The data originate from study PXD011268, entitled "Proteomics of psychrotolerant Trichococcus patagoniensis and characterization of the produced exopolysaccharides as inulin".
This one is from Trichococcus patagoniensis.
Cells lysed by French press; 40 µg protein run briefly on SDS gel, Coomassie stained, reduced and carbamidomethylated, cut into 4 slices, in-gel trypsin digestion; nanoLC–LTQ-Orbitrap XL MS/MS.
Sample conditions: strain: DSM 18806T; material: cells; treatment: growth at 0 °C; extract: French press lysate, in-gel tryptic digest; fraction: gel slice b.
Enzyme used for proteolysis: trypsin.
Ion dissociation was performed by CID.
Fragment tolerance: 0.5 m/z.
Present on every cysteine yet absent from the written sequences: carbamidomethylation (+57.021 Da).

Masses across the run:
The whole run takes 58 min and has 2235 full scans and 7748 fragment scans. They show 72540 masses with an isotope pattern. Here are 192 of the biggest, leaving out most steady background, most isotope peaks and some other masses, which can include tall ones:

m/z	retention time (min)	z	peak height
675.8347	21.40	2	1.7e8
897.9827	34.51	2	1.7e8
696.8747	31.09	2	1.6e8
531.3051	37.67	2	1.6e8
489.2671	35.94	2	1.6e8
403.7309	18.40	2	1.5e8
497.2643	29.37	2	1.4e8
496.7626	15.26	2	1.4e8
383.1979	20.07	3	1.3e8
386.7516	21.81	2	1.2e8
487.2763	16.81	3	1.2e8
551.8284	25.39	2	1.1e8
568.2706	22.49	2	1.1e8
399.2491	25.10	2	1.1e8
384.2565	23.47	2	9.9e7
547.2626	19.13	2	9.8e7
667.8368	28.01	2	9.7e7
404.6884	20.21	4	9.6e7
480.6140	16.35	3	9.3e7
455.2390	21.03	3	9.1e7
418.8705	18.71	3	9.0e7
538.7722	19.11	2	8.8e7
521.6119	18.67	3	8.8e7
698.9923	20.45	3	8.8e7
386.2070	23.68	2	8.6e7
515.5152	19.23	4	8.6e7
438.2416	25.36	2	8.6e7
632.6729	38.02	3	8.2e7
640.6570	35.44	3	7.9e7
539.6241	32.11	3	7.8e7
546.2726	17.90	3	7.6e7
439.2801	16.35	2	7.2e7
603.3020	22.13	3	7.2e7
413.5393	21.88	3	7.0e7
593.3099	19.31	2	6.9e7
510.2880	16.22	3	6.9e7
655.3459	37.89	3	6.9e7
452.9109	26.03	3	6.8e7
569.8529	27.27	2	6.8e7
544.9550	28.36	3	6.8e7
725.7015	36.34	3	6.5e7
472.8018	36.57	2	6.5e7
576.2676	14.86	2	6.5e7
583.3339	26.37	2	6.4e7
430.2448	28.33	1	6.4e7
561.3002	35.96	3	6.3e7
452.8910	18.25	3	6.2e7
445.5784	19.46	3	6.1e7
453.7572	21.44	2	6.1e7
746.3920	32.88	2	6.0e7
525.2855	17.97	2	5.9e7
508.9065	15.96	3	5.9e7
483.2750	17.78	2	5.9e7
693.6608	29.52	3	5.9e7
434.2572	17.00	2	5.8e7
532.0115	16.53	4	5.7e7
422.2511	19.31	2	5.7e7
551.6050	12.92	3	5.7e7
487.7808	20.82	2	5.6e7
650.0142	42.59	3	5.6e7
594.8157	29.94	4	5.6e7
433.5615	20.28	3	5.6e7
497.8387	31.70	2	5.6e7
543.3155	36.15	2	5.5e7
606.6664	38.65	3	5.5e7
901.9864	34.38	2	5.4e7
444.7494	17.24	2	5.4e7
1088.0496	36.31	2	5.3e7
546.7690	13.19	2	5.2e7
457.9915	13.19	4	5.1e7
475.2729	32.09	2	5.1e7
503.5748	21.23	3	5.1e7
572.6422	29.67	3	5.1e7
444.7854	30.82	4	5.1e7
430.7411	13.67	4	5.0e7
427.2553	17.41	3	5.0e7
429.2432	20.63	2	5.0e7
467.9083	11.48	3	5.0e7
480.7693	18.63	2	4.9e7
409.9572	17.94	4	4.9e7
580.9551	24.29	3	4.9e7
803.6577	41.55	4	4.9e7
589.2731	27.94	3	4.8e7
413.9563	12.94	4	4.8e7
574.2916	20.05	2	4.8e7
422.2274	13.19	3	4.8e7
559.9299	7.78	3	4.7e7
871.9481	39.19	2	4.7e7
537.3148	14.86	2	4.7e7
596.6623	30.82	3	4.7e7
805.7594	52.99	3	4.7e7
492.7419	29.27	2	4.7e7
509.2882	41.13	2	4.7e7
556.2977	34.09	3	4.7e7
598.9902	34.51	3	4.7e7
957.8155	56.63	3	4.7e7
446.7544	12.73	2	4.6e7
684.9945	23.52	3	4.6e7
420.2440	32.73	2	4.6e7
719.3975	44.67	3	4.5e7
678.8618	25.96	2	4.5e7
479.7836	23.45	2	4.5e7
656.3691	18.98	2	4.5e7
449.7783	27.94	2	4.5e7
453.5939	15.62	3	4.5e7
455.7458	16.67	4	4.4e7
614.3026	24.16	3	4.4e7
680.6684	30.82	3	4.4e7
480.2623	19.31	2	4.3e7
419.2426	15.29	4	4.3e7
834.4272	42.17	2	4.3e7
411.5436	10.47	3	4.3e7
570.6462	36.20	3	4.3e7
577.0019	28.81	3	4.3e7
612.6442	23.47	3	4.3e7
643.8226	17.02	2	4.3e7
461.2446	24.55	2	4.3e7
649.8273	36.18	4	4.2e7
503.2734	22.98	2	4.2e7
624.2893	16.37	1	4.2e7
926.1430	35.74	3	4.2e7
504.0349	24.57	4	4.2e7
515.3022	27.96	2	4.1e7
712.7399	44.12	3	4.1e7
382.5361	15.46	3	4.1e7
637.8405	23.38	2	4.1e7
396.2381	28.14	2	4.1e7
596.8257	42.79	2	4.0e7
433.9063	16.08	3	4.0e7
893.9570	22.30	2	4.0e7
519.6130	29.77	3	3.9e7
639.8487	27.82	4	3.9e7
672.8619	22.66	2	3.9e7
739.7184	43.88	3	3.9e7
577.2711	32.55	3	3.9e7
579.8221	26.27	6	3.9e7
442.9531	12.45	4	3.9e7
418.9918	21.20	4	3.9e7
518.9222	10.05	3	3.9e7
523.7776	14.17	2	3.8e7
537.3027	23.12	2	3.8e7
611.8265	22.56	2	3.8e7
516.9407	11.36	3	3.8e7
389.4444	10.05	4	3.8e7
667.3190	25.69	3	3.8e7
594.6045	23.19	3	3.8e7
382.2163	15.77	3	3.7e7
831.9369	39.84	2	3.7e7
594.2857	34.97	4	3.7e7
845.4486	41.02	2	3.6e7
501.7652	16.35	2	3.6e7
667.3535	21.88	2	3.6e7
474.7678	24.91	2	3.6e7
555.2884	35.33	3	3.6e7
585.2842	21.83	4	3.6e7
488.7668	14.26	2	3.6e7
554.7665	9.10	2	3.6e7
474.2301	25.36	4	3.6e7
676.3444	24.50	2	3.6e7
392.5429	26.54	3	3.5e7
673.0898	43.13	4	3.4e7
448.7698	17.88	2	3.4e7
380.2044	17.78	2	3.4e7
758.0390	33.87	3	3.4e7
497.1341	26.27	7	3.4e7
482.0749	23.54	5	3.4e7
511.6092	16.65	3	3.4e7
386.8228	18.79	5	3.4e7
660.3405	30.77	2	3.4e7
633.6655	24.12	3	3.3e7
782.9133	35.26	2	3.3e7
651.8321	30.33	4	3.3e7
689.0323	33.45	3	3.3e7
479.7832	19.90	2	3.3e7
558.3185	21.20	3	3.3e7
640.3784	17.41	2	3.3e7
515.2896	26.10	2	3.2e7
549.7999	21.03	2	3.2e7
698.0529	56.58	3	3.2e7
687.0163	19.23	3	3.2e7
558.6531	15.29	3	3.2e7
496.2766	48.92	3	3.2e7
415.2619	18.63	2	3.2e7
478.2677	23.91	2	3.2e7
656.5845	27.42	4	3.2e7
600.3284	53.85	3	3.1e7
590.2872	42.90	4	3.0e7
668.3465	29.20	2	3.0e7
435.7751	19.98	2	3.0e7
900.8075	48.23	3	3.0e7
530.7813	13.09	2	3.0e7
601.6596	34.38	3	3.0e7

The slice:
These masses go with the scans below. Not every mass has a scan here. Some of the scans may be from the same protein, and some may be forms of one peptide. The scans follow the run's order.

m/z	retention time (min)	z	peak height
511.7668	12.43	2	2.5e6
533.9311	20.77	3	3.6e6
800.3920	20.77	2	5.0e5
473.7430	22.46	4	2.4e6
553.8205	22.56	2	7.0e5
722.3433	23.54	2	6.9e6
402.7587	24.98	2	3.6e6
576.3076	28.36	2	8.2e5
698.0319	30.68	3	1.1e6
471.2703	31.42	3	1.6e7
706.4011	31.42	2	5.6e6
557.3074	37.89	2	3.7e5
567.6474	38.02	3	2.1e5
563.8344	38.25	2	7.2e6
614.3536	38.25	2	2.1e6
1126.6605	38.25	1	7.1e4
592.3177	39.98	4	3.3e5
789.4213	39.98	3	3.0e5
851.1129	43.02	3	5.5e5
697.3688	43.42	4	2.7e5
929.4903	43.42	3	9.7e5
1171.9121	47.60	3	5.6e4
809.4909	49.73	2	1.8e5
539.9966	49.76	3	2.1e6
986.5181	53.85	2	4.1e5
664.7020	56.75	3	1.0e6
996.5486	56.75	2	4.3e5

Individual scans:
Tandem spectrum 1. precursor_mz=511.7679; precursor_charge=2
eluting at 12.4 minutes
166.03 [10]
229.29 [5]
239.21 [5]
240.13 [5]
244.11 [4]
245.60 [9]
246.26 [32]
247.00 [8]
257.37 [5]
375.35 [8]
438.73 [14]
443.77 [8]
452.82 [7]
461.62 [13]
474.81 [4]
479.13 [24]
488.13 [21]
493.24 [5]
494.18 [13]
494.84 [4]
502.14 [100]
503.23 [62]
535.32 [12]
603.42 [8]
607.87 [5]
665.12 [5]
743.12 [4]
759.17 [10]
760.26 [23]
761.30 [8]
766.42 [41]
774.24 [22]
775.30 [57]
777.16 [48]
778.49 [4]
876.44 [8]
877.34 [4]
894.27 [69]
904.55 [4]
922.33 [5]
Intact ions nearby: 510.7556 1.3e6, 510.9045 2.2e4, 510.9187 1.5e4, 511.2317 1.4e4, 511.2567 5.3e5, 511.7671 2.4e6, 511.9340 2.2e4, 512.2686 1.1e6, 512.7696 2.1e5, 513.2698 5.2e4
Leading candidate: KQYDIEAR - very strong
Peaks accounted for: y_7+ = 894.27; b_6+ = 777.16; y_6+ = 766.42; y_2+ = 246.26; b_6-NH3+ = 760.26; y_4+ = 488.13; y_7-H2O++ = 438.73; b_4+ = 535.32; y_5+ = 603.42; b_6-NH3+ isotope = 761.30; y_7-H2O+ = 876.44; y_3+ = 375.35; b_2-H2O+ = 239.21; b_2+ = 257.37; y_7-H2O+ isotope = 877.34

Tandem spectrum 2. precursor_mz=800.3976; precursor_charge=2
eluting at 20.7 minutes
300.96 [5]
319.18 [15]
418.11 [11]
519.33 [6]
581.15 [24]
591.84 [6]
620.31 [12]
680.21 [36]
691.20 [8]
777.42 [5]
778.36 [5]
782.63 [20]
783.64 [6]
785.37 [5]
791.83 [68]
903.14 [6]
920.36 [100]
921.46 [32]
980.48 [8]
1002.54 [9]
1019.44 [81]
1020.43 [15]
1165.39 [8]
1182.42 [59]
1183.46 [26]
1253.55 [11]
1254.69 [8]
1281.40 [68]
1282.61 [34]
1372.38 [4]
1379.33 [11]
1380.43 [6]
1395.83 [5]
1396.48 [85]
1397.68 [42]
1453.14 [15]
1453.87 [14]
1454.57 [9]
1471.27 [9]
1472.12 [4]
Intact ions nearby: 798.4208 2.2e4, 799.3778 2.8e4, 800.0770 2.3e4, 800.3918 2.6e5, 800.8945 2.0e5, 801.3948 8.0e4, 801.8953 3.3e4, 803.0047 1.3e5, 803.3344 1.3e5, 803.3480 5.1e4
Leading candidate: RAGSFTANDVYVDGK - very strong
Peaks accounted for: b_9+ = 920.36; b_13+ = 1396.48; b_10+ = 1019.44; b_12+ = 1281.40; b_11+ = 1182.42; b_13+ isotope = 1397.68; y_6+ = 680.21; b_9+ isotope = 921.46; b_11+ isotope = 1183.46; y_5+ = 581.15; y_3+ = 319.18; b_10+ isotope = 1020.43; b_6+ = 620.31; a_12+ = 1253.55; b_13-NH3+ = 1379.33; y_4+ = 418.11; b_10-NH3+ = 1002.54; b_7+ = 691.20; y_9+ = 980.48; b_11-NH3+ = 1165.39; b_11++ = 591.84; b_13-NH3+ isotope = 1380.43; b_5+ = 519.33; b_9-NH3+ = 903.14; y_3-H2O+ = 300.96; y_13+ = 1372.38

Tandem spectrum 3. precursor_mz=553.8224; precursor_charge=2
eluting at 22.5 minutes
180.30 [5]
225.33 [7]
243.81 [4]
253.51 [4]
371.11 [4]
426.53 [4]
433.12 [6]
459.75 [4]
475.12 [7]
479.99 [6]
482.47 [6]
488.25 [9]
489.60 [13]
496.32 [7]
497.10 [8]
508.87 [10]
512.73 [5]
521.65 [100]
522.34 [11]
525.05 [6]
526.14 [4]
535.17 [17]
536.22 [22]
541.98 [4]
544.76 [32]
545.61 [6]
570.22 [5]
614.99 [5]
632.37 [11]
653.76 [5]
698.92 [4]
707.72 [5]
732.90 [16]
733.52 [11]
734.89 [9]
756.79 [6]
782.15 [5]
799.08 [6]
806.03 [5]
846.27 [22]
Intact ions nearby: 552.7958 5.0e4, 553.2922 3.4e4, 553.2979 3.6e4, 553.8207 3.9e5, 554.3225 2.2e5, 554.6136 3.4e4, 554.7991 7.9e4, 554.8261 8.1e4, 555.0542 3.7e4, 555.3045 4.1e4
Leading candidate: LM(ox)LTLM(ox)KPK - very strong
Peaks accounted for: precursor-H2O++ = 544.76; y_7+ or b_7-NH3+ = 846.27; y_6+ = 733.52; y_5+ = 632.37; y_8-H2O++ = 488.25; b_4+ = 475.12; b_5-H2O+ = 570.22

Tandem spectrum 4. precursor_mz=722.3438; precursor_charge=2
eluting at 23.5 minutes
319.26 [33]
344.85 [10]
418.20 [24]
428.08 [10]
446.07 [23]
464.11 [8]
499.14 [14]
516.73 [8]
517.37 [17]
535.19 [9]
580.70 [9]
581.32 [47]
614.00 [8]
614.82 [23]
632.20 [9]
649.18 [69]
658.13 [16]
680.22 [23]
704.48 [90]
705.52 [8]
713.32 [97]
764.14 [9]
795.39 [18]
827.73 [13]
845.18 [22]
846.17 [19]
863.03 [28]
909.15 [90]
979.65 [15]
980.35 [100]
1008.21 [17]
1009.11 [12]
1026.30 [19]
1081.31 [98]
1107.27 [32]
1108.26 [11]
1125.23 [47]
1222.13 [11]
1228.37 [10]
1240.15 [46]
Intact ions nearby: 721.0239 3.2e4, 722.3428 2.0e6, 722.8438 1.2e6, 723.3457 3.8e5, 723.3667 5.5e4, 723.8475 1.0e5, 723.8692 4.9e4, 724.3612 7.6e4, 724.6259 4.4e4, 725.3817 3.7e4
Relative to scan 2, this peptide measures about 156.11 Da lighter. Shared peaks include scan 2's y_3+, y_4+, y_5+, y_6+ and y_9+. Moved by the same mass: that scan's b_6+ to 464.11 (b_5+ here), b_7+ to 535.19 (b_6+ here), b_9+ to 764.14 (b_8+ here), b_10+ to 863.03 (b_9+ here), b_11+ to 1026.30 (b_10+ here).
Leading candidate: AGSFTANDVYVDGK - very strong
Peaks accounted for: y_9+ = 980.35; y_10+ = 1081.31; precursor-H2O++ = 713.32; y_8+ = 909.15; b_7+ = 649.18; b_11+ = 1125.23; y_5+ = 581.32; y_3+ = 319.26; b_9+ = 863.03; y_4+ = 418.20; y_11++ = 614.82; b_5-H2O+ = 446.07; y_6+ = 680.22; b_9-H2O+ = 845.18; b_10+ = 1026.30; y_7+ = 795.39; b_10-H2O+ = 1008.21; y_12++ = 658.13; b_10-H2O+ isotope = 1009.11; b_4-H2O+ = 344.85; y_11+ = 1228.37; b_6+ = 535.19; b_8+ = 764.14; b_7-NH3+ = 632.20; b_5+ = 464.11

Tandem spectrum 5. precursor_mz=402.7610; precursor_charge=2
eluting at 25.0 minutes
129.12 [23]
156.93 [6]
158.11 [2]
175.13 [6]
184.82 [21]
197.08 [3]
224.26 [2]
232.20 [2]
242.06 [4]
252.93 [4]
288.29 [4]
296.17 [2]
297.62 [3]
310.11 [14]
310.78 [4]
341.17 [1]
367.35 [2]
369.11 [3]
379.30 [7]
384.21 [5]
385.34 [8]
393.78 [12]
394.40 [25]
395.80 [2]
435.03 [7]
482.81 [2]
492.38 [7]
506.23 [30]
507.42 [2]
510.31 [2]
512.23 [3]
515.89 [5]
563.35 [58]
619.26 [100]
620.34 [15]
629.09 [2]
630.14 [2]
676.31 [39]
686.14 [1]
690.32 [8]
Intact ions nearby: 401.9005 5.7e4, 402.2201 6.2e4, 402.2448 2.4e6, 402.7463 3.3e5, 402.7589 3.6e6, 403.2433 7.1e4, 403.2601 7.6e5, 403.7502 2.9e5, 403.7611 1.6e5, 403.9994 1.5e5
Leading candidate: KIAIFGR - very strong
Peaks accounted for: y_5+ = 563.35; y_6+ = 676.31; precursor-H2O++ = 393.78; y_4+ = 492.38; y_3+ = 379.30; y_1+ = 175.13; b_2+ = 242.06; b_2-H2O+ = 224.26; y_2+ = 232.20; b_3-NH3+ = 296.17

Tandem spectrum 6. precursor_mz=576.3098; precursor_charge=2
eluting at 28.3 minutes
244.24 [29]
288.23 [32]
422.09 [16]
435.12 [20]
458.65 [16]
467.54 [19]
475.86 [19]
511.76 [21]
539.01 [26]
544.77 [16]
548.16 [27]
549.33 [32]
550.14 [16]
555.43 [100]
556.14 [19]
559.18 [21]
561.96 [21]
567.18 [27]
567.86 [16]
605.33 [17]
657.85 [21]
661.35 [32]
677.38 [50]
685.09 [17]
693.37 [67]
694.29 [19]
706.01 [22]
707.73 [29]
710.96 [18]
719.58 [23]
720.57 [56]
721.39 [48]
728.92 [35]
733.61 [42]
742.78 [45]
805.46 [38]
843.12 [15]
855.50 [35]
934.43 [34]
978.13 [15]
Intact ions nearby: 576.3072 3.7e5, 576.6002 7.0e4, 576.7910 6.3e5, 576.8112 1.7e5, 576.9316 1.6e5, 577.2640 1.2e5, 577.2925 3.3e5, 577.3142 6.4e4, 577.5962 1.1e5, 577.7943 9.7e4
Leading candidate: ALLFSETQSR - weak
Peaks accounted for: b_6+ = 661.35; precursor-H2O++ = 567.18

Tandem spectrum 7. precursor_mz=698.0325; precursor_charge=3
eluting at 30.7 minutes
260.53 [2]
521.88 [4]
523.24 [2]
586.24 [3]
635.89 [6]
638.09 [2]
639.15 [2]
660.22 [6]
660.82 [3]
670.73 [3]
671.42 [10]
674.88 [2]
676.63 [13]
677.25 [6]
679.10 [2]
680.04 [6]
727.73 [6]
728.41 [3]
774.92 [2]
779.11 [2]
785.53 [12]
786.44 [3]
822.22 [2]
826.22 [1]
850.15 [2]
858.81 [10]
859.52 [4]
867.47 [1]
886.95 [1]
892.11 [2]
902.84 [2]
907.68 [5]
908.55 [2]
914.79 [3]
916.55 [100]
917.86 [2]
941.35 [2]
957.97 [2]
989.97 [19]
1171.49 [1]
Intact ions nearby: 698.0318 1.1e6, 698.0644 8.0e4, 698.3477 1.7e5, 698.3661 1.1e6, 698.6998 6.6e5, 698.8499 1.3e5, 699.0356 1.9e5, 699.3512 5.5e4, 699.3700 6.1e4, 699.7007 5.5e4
Leading candidate: LM(ox)DFDLAVEKQNQANVLK - very strong
Peaks accounted for: y_16++ = 916.55; y_17++ = 989.97; y_14++ = 785.53; b_15-H2O++ or y_15++ = 858.81; y_12++ = 671.42; y_11++ = 635.89; y_16-H2O++ = 907.68; y_9++ = 521.88; y_10++ = 586.24; y_8+ = 914.79; y_13++ = 728.41; y_2+ = 260.53

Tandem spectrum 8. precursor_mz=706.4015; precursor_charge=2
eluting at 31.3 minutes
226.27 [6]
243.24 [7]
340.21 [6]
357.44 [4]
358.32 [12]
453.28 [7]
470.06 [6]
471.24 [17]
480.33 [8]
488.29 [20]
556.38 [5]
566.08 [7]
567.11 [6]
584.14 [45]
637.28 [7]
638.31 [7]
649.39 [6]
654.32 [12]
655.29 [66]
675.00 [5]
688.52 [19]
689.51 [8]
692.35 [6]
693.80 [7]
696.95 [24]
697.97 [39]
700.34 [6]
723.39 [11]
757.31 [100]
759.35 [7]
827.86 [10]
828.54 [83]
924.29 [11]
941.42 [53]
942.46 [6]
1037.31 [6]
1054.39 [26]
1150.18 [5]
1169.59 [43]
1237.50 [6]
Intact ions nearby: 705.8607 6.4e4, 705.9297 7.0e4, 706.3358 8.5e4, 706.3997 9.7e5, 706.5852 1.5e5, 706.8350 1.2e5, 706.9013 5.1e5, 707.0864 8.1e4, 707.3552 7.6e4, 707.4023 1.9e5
Leading candidate: NKDLLAGPDILSR - very strong
Peaks accounted for: y_7+ = 757.31; y_8+ = 828.54; b_6+ = 655.29; y_9+ = 941.42; b_5+ = 584.14; y_11+ = 1169.59; y_10+ = 1054.39; y_4+ = 488.29; b_3+ or y_3-NH3+ = 358.32; b_9+ = 924.29; b_5-H2O+ = 566.08; b_4-H2O+ = 453.28; b_6-NH3+ = 638.31; b_6-H2O+ = 637.28; b_2+ = 243.24; b_3-H2O+ = 340.21; y_6+ = 700.34; b_2-NH3+ = 226.27; y_12++ = 649.39; y_9+ isotope = 942.46; b_12+ = 1237.50; a_5+ = 556.38

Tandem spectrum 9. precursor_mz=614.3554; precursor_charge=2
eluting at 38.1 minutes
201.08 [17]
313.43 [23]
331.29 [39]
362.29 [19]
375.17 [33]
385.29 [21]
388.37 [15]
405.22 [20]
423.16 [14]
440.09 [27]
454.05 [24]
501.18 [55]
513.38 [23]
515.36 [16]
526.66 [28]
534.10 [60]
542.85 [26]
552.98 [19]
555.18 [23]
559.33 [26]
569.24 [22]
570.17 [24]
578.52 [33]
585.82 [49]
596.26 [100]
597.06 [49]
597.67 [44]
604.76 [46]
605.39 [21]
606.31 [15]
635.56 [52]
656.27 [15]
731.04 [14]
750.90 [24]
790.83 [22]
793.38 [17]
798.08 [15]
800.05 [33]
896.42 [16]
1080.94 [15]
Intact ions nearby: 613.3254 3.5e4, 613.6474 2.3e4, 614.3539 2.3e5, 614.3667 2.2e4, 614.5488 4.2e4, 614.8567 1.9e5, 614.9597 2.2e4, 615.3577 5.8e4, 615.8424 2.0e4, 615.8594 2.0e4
Leading candidate: RPMIVPVIM(ox)GV - strong
Peaks accounted for: y_5+ = 534.10; a_5+ = 569.24; precursor-H2O++ = 605.39; b_3+ = 385.29; b_7+ = 793.38

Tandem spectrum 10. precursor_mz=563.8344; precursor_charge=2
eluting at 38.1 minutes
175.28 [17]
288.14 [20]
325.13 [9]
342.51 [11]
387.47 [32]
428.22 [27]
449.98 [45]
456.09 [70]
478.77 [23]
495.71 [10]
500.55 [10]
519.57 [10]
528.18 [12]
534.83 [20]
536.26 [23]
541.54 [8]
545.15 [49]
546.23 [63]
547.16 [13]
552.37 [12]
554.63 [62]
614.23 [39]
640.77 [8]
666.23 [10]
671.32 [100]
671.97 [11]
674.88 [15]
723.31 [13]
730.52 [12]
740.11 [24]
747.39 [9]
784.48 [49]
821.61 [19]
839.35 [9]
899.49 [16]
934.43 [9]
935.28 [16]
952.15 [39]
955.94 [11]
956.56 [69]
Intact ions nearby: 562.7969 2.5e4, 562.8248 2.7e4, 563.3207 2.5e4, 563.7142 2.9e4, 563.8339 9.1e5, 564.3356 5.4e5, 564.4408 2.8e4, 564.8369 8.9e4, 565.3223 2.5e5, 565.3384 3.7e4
Leading candidate: GIGDIGNIVLR - very strong
Peaks accounted for: y_6+ = 671.32; b_5+ = 456.09; y_9+ = 956.56; precursor-H2O++ = 554.63; y_7+ = 784.48; y_5+ = 614.23; y_3+ = 387.47; a_5+ = 428.22; y_9++ = 478.77; y_2+ = 288.14; y_1+ = 175.28; y_8+ = 899.49; b_8-NH3+ = 723.31; b_10-H2O+ = 934.43; b_9+ = 839.35; b_4-H2O+ = 325.13

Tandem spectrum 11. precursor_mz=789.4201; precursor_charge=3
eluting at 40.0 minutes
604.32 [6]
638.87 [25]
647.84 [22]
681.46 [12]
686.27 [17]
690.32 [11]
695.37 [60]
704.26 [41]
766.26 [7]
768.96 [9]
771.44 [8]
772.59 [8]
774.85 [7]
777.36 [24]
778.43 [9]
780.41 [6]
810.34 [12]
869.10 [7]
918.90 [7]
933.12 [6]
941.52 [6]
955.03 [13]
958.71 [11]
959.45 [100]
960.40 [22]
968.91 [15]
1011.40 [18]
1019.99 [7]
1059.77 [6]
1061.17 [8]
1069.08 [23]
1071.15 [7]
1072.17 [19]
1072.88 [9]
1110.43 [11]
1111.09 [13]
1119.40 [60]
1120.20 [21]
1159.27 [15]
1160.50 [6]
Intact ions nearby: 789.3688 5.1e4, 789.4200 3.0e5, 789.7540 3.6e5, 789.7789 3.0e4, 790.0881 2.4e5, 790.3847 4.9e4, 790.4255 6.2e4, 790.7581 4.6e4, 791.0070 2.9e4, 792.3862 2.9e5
Leading candidate: KTSISFFGTTHSIPDTMGIVVK - very strong
Peaks accounted for: y_9+ = 959.45; y_21++ = 1119.40; b_13-H2O++ = 695.37; b_13++ = 704.26; b_12-H2O++ = 638.87; y_20++ = 1069.08; y_9+ isotope = 960.40; b_12++ = 647.84; b_19++ = 1011.40; y_11+ = 1159.27; y_18++ = 968.91; b_18++ = 955.03; b_15++ = 810.34; y_13-H2O++ = 690.32; b_21++ or y_21-H2O++ = 1110.43; b_20++ = 1061.17; b_11++ = 604.32

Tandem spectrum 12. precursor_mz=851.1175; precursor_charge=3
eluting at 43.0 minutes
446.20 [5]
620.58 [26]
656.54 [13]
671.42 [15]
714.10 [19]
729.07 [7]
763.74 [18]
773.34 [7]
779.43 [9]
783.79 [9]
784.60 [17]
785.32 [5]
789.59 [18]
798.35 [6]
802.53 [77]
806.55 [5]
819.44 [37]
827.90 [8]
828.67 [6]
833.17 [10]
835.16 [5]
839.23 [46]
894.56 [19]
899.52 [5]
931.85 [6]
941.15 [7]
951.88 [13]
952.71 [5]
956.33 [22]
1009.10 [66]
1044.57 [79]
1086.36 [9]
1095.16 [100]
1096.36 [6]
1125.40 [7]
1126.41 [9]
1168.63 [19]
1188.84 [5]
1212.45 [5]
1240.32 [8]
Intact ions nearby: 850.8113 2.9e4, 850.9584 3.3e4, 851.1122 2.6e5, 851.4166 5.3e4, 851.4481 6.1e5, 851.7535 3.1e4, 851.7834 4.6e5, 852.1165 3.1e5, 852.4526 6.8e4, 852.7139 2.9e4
Relative to scan 10, this peptide measures about 1424.68 Da heavier. Recurring here: that scan's y_6+, y_7+, y_8+ and y_9+.
Leading candidate: AGSFTANDVYVDGKGIGDIGNIVLR - very strong
Peaks accounted for: y_21++ = 1095.16; y_20++ = 1044.57; y_19++ = 1009.10; b_12++ = 620.58; y_9+ = 956.33; y_17++ = 894.56; y_22++ = 1168.63; y_14++ = 714.10; b_16-H2O++ or b_16-NH3++ = 789.59; y_15++ = 763.74; y_7+ = 784.60; y_6+ = 671.42; y_18++ = 951.88; y_13++ = 656.54; y_11+ = 1126.41; y_22+++ = 779.43; y_21-NH3++ or y_21-H2O++ = 1086.36; b_12+ = 1240.32; b_19++ = 941.15; b_11+ = 1125.40; b_19-H2O++ = 931.85; b_16++ = 798.35; y_8+ = 899.52; b_24++ = 1188.84

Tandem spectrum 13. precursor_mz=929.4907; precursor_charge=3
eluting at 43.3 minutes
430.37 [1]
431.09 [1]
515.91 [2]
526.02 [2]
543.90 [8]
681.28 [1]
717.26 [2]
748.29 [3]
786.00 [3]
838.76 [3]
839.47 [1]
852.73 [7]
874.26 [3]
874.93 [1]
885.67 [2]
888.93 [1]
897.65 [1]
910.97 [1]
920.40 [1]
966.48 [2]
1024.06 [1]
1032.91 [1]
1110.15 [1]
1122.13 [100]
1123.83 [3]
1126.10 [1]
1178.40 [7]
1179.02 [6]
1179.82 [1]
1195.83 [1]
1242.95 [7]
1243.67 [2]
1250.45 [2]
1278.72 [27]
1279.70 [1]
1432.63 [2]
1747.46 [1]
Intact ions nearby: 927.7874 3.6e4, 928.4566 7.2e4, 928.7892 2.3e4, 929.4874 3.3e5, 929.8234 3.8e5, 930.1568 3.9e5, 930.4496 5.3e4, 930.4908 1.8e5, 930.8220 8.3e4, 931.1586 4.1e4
Leading candidate: MVAELPVDALAEDAPVYYKPTAVPAR - strong
Peaks accounted for: y_21++ = 1122.13; y_24++ = 1278.72; b_5+ = 543.90; y_22++ = 1178.40; y_23++ = 1242.95; y_16++ = 874.26; y_15++ = 838.76; y_18++ = 966.48

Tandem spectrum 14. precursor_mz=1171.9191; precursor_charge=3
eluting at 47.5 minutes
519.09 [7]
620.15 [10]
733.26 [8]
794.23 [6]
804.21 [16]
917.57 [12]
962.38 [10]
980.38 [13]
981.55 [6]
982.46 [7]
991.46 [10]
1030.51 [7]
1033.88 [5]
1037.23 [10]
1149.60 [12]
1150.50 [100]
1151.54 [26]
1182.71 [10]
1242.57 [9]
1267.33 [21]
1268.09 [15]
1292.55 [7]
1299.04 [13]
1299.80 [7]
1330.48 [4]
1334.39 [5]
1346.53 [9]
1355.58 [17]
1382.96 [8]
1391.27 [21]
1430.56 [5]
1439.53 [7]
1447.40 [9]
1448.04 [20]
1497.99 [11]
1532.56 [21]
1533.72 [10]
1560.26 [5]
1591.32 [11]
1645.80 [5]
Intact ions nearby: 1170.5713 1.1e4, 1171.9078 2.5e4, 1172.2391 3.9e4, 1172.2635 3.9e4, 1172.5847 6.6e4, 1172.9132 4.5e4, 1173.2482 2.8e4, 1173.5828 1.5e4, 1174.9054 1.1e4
Leading candidate: IHTELAESVGIPAENCFISDNGEILALTADSAR - very strong
Peaks accounted for: b_11+ = 1150.50; b_11+ isotope = 1151.54; y_15+ = 1532.56; b_26++ = 1391.27; y_24++ = 1267.33; b_27++ = 1448.04; b_25++ = 1355.58; y_8+ = 804.21; b_24++ = 1299.04; b_9+ = 980.38; b_21++ = 1149.60; y_9+ = 917.57; b_30++ = 1591.32; b_28++ = 1497.99; b_9-H2O+ = 962.38; b_10+ = 1037.23; b_18++ = 991.46; y_6+ = 620.15; y_22++ = 1182.71; b_23++ = 1242.57; b_25-H2O++ = 1346.53; y_7+ = 733.26; b_18-H2O++ = 982.46; y_10+ = 1030.51; y_5+ = 519.09; b_9+ isotope = 981.55; b_7+ = 794.23; y_16+ = 1645.80; b_14-NH3+ = 1430.56; y_19++ = 1033.88; y_13+ = 1330.48

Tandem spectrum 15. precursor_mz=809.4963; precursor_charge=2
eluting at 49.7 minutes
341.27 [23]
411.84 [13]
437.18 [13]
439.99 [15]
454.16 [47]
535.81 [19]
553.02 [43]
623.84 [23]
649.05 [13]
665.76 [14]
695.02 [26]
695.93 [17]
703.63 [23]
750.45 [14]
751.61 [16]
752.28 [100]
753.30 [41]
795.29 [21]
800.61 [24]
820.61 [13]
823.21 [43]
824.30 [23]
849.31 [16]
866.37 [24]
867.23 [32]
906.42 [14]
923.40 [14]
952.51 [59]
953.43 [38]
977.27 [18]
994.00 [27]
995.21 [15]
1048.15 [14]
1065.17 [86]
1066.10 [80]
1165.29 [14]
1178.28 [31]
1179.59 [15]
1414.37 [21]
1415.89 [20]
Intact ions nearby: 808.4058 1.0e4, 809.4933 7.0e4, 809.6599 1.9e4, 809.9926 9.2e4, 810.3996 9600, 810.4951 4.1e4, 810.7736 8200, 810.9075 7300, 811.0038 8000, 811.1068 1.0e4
Leading candidate: VINLLLEAGAAVIHGK - very strong
Peaks accounted for: y_8+ = 752.28; y_11+ = 1065.17; y_10+ = 952.51; y_4+ = 454.16; y_9+ = 823.21; y_5+ or b_5+ = 553.02; y_8+ isotope = 753.30; y_10+ isotope = 953.43; y_12+ = 1178.28; y_7+ = 695.02; b_8+ = 866.37; precursor-H2O++ = 800.61; y_9+ isotope = 824.30; y_14++ = 703.63; b_7+ = 795.29; b_10-NH3+ = 977.27; b_8-NH3+ = 849.31; b_4+ = 439.99; b_9+ = 923.40; b_9-NH3+ = 906.42; b_6-NH3+ = 649.05

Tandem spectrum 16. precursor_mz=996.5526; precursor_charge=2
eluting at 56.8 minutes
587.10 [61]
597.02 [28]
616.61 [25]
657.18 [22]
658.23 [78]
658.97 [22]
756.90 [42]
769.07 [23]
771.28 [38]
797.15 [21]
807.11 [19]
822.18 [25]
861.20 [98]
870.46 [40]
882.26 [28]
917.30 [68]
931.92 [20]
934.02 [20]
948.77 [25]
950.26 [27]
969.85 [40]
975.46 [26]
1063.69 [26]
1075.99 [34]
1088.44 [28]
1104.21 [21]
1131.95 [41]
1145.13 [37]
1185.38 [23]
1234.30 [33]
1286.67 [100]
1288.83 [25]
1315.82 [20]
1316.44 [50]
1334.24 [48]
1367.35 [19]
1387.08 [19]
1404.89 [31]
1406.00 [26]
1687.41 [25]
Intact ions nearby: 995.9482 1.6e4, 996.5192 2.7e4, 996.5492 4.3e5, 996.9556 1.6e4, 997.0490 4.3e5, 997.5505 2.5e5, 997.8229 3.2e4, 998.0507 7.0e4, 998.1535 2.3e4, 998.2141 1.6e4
Leading candidate: ASYPSTVLMTAVLANVAGVK - strong
Peaks accounted for: y_13+ = 1286.67; y_7+ = 658.23; y_18++ = 917.30; y_6+ = 587.10; b_13-H2O+ = 1316.44; y_9+ = 870.46; y_8+ = 771.28; b_9+ = 950.26; b_11-H2O+ = 1104.21

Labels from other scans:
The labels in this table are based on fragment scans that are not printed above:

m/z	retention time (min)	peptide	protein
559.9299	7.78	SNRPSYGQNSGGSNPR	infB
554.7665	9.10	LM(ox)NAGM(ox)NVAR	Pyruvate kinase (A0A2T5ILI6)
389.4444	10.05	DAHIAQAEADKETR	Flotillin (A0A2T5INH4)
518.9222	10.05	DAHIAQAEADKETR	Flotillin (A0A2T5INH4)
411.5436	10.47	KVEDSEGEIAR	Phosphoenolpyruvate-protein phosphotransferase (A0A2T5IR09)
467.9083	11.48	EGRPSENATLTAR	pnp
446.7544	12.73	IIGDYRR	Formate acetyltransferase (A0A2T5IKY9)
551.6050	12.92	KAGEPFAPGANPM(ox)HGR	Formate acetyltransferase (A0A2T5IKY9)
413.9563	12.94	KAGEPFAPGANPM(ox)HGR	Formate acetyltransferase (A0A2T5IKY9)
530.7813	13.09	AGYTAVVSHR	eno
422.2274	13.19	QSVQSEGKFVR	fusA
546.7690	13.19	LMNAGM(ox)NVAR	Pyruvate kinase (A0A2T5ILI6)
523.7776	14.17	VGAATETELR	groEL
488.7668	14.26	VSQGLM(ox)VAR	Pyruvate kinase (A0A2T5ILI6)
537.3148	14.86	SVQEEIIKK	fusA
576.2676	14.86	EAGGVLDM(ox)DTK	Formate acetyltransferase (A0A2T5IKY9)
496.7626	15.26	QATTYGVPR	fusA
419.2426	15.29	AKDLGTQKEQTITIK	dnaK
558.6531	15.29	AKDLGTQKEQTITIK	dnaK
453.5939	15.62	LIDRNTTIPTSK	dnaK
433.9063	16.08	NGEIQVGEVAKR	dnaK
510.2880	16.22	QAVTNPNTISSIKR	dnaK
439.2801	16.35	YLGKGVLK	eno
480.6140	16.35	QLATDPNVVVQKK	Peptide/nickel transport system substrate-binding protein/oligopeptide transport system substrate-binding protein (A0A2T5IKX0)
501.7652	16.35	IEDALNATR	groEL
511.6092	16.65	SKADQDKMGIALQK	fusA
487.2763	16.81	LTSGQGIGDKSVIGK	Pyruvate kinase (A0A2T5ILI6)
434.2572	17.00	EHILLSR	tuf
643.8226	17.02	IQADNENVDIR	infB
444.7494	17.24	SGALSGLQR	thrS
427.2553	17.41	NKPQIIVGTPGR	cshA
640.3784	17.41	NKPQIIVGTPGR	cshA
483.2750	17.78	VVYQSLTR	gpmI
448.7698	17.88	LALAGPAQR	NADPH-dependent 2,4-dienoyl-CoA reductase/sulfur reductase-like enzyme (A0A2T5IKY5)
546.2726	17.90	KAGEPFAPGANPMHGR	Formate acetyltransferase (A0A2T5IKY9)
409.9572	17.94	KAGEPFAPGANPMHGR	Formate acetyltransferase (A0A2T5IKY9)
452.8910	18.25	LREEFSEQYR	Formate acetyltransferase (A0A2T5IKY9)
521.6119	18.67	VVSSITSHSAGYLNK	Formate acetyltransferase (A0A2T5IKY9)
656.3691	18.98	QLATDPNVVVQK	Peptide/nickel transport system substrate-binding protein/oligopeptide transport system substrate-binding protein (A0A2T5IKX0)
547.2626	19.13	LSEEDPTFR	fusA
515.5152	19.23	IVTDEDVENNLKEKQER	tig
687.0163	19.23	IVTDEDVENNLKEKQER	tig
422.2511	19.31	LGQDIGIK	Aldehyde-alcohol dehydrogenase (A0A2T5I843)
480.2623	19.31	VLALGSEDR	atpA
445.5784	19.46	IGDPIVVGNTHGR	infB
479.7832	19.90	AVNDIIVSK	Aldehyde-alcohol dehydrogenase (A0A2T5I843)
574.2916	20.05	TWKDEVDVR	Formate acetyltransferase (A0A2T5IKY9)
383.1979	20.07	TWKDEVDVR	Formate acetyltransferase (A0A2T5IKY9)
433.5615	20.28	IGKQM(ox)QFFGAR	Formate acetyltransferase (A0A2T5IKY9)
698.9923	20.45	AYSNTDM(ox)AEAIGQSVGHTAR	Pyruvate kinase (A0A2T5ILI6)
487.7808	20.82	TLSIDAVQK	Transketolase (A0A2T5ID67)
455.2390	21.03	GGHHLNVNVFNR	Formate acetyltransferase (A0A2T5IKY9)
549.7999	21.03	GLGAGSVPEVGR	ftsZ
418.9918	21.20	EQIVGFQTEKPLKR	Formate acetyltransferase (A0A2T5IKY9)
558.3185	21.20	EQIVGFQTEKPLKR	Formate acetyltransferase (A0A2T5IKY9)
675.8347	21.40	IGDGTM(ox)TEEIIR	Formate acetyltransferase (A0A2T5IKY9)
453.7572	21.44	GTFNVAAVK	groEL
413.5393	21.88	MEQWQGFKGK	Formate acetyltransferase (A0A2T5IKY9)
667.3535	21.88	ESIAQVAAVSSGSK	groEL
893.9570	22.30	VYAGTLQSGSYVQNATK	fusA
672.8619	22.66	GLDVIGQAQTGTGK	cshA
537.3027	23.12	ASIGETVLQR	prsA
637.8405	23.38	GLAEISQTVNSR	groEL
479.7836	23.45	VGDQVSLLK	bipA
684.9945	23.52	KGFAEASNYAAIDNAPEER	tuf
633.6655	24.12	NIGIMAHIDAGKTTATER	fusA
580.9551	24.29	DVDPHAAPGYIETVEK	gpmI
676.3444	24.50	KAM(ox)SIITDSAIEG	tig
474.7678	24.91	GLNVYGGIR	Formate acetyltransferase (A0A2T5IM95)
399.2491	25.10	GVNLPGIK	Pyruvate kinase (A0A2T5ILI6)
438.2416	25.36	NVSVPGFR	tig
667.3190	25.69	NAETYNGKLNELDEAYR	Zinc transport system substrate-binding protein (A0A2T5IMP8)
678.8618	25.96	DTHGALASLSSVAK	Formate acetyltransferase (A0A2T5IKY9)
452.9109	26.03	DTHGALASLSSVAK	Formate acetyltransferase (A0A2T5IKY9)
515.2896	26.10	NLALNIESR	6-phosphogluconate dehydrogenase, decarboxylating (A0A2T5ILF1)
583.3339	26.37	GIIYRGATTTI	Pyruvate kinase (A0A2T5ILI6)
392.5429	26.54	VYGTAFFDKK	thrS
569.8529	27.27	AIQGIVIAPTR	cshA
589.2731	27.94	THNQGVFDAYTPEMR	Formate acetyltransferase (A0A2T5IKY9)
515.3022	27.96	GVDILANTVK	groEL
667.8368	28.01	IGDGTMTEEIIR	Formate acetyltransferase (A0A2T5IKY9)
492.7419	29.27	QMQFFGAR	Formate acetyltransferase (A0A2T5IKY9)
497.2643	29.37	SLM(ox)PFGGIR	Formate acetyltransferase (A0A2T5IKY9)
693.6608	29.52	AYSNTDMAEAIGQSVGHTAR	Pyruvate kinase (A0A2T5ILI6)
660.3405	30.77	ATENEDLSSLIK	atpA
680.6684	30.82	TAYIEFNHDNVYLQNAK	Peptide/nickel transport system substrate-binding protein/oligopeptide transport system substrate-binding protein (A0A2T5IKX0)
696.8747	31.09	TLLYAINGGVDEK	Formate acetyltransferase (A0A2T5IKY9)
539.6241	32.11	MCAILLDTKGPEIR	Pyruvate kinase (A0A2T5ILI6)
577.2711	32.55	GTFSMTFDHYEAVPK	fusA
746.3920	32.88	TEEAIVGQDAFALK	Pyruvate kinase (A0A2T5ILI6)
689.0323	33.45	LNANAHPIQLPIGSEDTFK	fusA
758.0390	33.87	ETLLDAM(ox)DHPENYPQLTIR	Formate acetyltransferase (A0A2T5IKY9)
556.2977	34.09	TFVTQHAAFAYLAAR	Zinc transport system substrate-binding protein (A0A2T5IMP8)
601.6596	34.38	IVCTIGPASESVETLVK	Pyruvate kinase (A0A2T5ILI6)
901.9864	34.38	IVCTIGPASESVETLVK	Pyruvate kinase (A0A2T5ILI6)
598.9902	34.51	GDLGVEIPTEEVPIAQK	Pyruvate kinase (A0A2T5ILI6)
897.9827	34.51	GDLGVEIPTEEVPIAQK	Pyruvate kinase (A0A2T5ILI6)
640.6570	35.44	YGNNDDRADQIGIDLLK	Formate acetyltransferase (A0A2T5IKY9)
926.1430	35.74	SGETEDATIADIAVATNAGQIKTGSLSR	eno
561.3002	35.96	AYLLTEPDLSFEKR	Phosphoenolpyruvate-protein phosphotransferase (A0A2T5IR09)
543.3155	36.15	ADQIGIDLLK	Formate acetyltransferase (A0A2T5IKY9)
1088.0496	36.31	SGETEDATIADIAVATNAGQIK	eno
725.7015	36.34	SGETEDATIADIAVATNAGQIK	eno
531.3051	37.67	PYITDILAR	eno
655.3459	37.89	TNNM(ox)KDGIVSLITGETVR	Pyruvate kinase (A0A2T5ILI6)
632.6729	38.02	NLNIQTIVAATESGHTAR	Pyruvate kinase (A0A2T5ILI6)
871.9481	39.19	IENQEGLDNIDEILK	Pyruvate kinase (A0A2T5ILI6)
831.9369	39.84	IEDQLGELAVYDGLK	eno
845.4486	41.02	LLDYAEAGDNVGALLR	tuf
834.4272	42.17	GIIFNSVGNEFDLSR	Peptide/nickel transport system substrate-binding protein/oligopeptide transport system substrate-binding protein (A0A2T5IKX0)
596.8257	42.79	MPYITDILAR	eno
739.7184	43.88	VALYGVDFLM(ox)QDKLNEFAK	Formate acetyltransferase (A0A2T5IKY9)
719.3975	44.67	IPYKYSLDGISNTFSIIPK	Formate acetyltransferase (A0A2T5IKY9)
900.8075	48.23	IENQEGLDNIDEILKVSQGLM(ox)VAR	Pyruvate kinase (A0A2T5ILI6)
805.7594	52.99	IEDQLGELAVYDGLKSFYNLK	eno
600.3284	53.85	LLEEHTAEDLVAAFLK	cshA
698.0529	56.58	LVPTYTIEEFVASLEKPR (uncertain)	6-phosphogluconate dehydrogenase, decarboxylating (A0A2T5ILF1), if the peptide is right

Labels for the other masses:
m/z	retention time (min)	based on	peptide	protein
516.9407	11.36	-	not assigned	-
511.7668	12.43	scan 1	KQYDIEAR	NADPH-dependent 2,4-dienoyl-CoA reductase/sulfur reductase-like enzyme (A0A2T5IKY5)
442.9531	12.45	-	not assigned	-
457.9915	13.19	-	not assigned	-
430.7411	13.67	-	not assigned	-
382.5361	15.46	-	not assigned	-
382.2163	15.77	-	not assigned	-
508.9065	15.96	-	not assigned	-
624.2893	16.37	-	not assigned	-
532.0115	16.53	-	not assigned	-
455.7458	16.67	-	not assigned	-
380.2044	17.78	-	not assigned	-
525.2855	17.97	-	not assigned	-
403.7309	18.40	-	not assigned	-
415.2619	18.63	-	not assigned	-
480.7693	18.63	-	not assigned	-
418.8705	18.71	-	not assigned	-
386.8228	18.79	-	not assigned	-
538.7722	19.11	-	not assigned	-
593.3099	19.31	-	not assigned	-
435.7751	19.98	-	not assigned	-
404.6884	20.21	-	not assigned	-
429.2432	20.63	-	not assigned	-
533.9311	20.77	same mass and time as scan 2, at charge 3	RAGSFTANDVYVDGK	rnj
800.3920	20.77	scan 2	RAGSFTANDVYVDGK	rnj
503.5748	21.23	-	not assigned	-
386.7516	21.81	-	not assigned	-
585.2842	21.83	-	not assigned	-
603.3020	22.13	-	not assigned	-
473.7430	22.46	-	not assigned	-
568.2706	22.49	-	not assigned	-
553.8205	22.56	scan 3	LM(ox)LTLM(ox)KPK	rnj
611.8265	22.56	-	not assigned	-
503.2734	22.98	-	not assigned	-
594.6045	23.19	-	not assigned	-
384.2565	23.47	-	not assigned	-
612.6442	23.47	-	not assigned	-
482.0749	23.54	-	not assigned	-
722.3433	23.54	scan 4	AGSFTANDVYVDGK	rnj
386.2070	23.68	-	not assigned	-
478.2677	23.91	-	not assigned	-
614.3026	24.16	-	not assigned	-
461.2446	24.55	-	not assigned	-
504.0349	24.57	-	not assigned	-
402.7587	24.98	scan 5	KIAIFGR	rnj
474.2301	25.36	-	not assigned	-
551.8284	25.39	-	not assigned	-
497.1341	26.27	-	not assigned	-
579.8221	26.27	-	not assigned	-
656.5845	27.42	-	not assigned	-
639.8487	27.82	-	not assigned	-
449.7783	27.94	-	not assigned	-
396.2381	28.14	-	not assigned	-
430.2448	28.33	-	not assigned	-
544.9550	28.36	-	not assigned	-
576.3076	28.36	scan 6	ALLFSETQSR (uncertain)	purL, if the peptide is right
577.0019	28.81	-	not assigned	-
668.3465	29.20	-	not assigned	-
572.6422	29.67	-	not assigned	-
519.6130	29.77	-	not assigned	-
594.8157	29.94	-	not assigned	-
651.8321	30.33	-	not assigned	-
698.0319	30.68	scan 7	LM(ox)DFDLAVEKQNQANVLK	purL
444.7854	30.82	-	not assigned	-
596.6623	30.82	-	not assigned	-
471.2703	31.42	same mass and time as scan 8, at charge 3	NKDLLAGPDILSR	rnj
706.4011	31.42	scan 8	NKDLLAGPDILSR	rnj
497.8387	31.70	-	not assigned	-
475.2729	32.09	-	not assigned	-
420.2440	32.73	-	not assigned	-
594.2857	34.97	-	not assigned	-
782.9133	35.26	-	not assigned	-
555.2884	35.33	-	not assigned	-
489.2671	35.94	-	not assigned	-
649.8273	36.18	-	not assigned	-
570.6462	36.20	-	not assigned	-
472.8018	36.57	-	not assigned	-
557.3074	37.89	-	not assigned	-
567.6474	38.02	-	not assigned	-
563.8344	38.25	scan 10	GIGDIGNIVLR	rnj
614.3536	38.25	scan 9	RPMIVPVIM(ox)GV	rnj
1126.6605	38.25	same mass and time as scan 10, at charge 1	GIGDIGNIVLR	rnj
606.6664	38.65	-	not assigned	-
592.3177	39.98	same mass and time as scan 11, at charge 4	KTSISFFGTTHSIPDTMGIVVK	rnj
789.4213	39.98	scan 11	KTSISFFGTTHSIPDTMGIVVK	rnj
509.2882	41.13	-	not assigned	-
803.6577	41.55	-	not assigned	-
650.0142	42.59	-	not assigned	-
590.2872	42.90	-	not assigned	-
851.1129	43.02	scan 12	AGSFTANDVYVDGKGIGDIGNIVLR	rnj
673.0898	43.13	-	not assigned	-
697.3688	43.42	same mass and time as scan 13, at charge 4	MVAELPVDALAEDAPVYYKPTAVPAR	purL
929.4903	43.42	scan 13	MVAELPVDALAEDAPVYYKPTAVPAR	purL
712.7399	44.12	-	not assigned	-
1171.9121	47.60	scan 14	IHTELAESVGIPAENCFISDNGEILALTADSAR	rnj
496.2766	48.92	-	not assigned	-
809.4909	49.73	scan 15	VINLLLEAGAAVIHGK	rnj
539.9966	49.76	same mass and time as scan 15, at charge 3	VINLLLEAGAAVIHGK	rnj
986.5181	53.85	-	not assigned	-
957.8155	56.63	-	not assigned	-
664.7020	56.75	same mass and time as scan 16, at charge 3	ASYPSTVLMTAVLANVAGVK	hisD
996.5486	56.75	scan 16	ASYPSTVLMTAVLANVAGVK	hisD

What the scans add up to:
- Scans 2, 3, 4, 5, 8, 9, 10, 11, 12, 14 and 15: 11 peptides of Ribonuclease J (rnj, A0A2T5IRA8). These scans cover residues 133-154, 253-259, 346-361, 378-386, 400-458, 479-491 and 548-558 of its 558 residues.
- Scans 7 and 13: 2 peptides of Phosphoribosylformylglycinamidine synthase subunit PurL (purL, A0A2T5IIH5). These scans cover residues 367-392 and 609-626 of its 742 residues. Scan 6 may belong here too.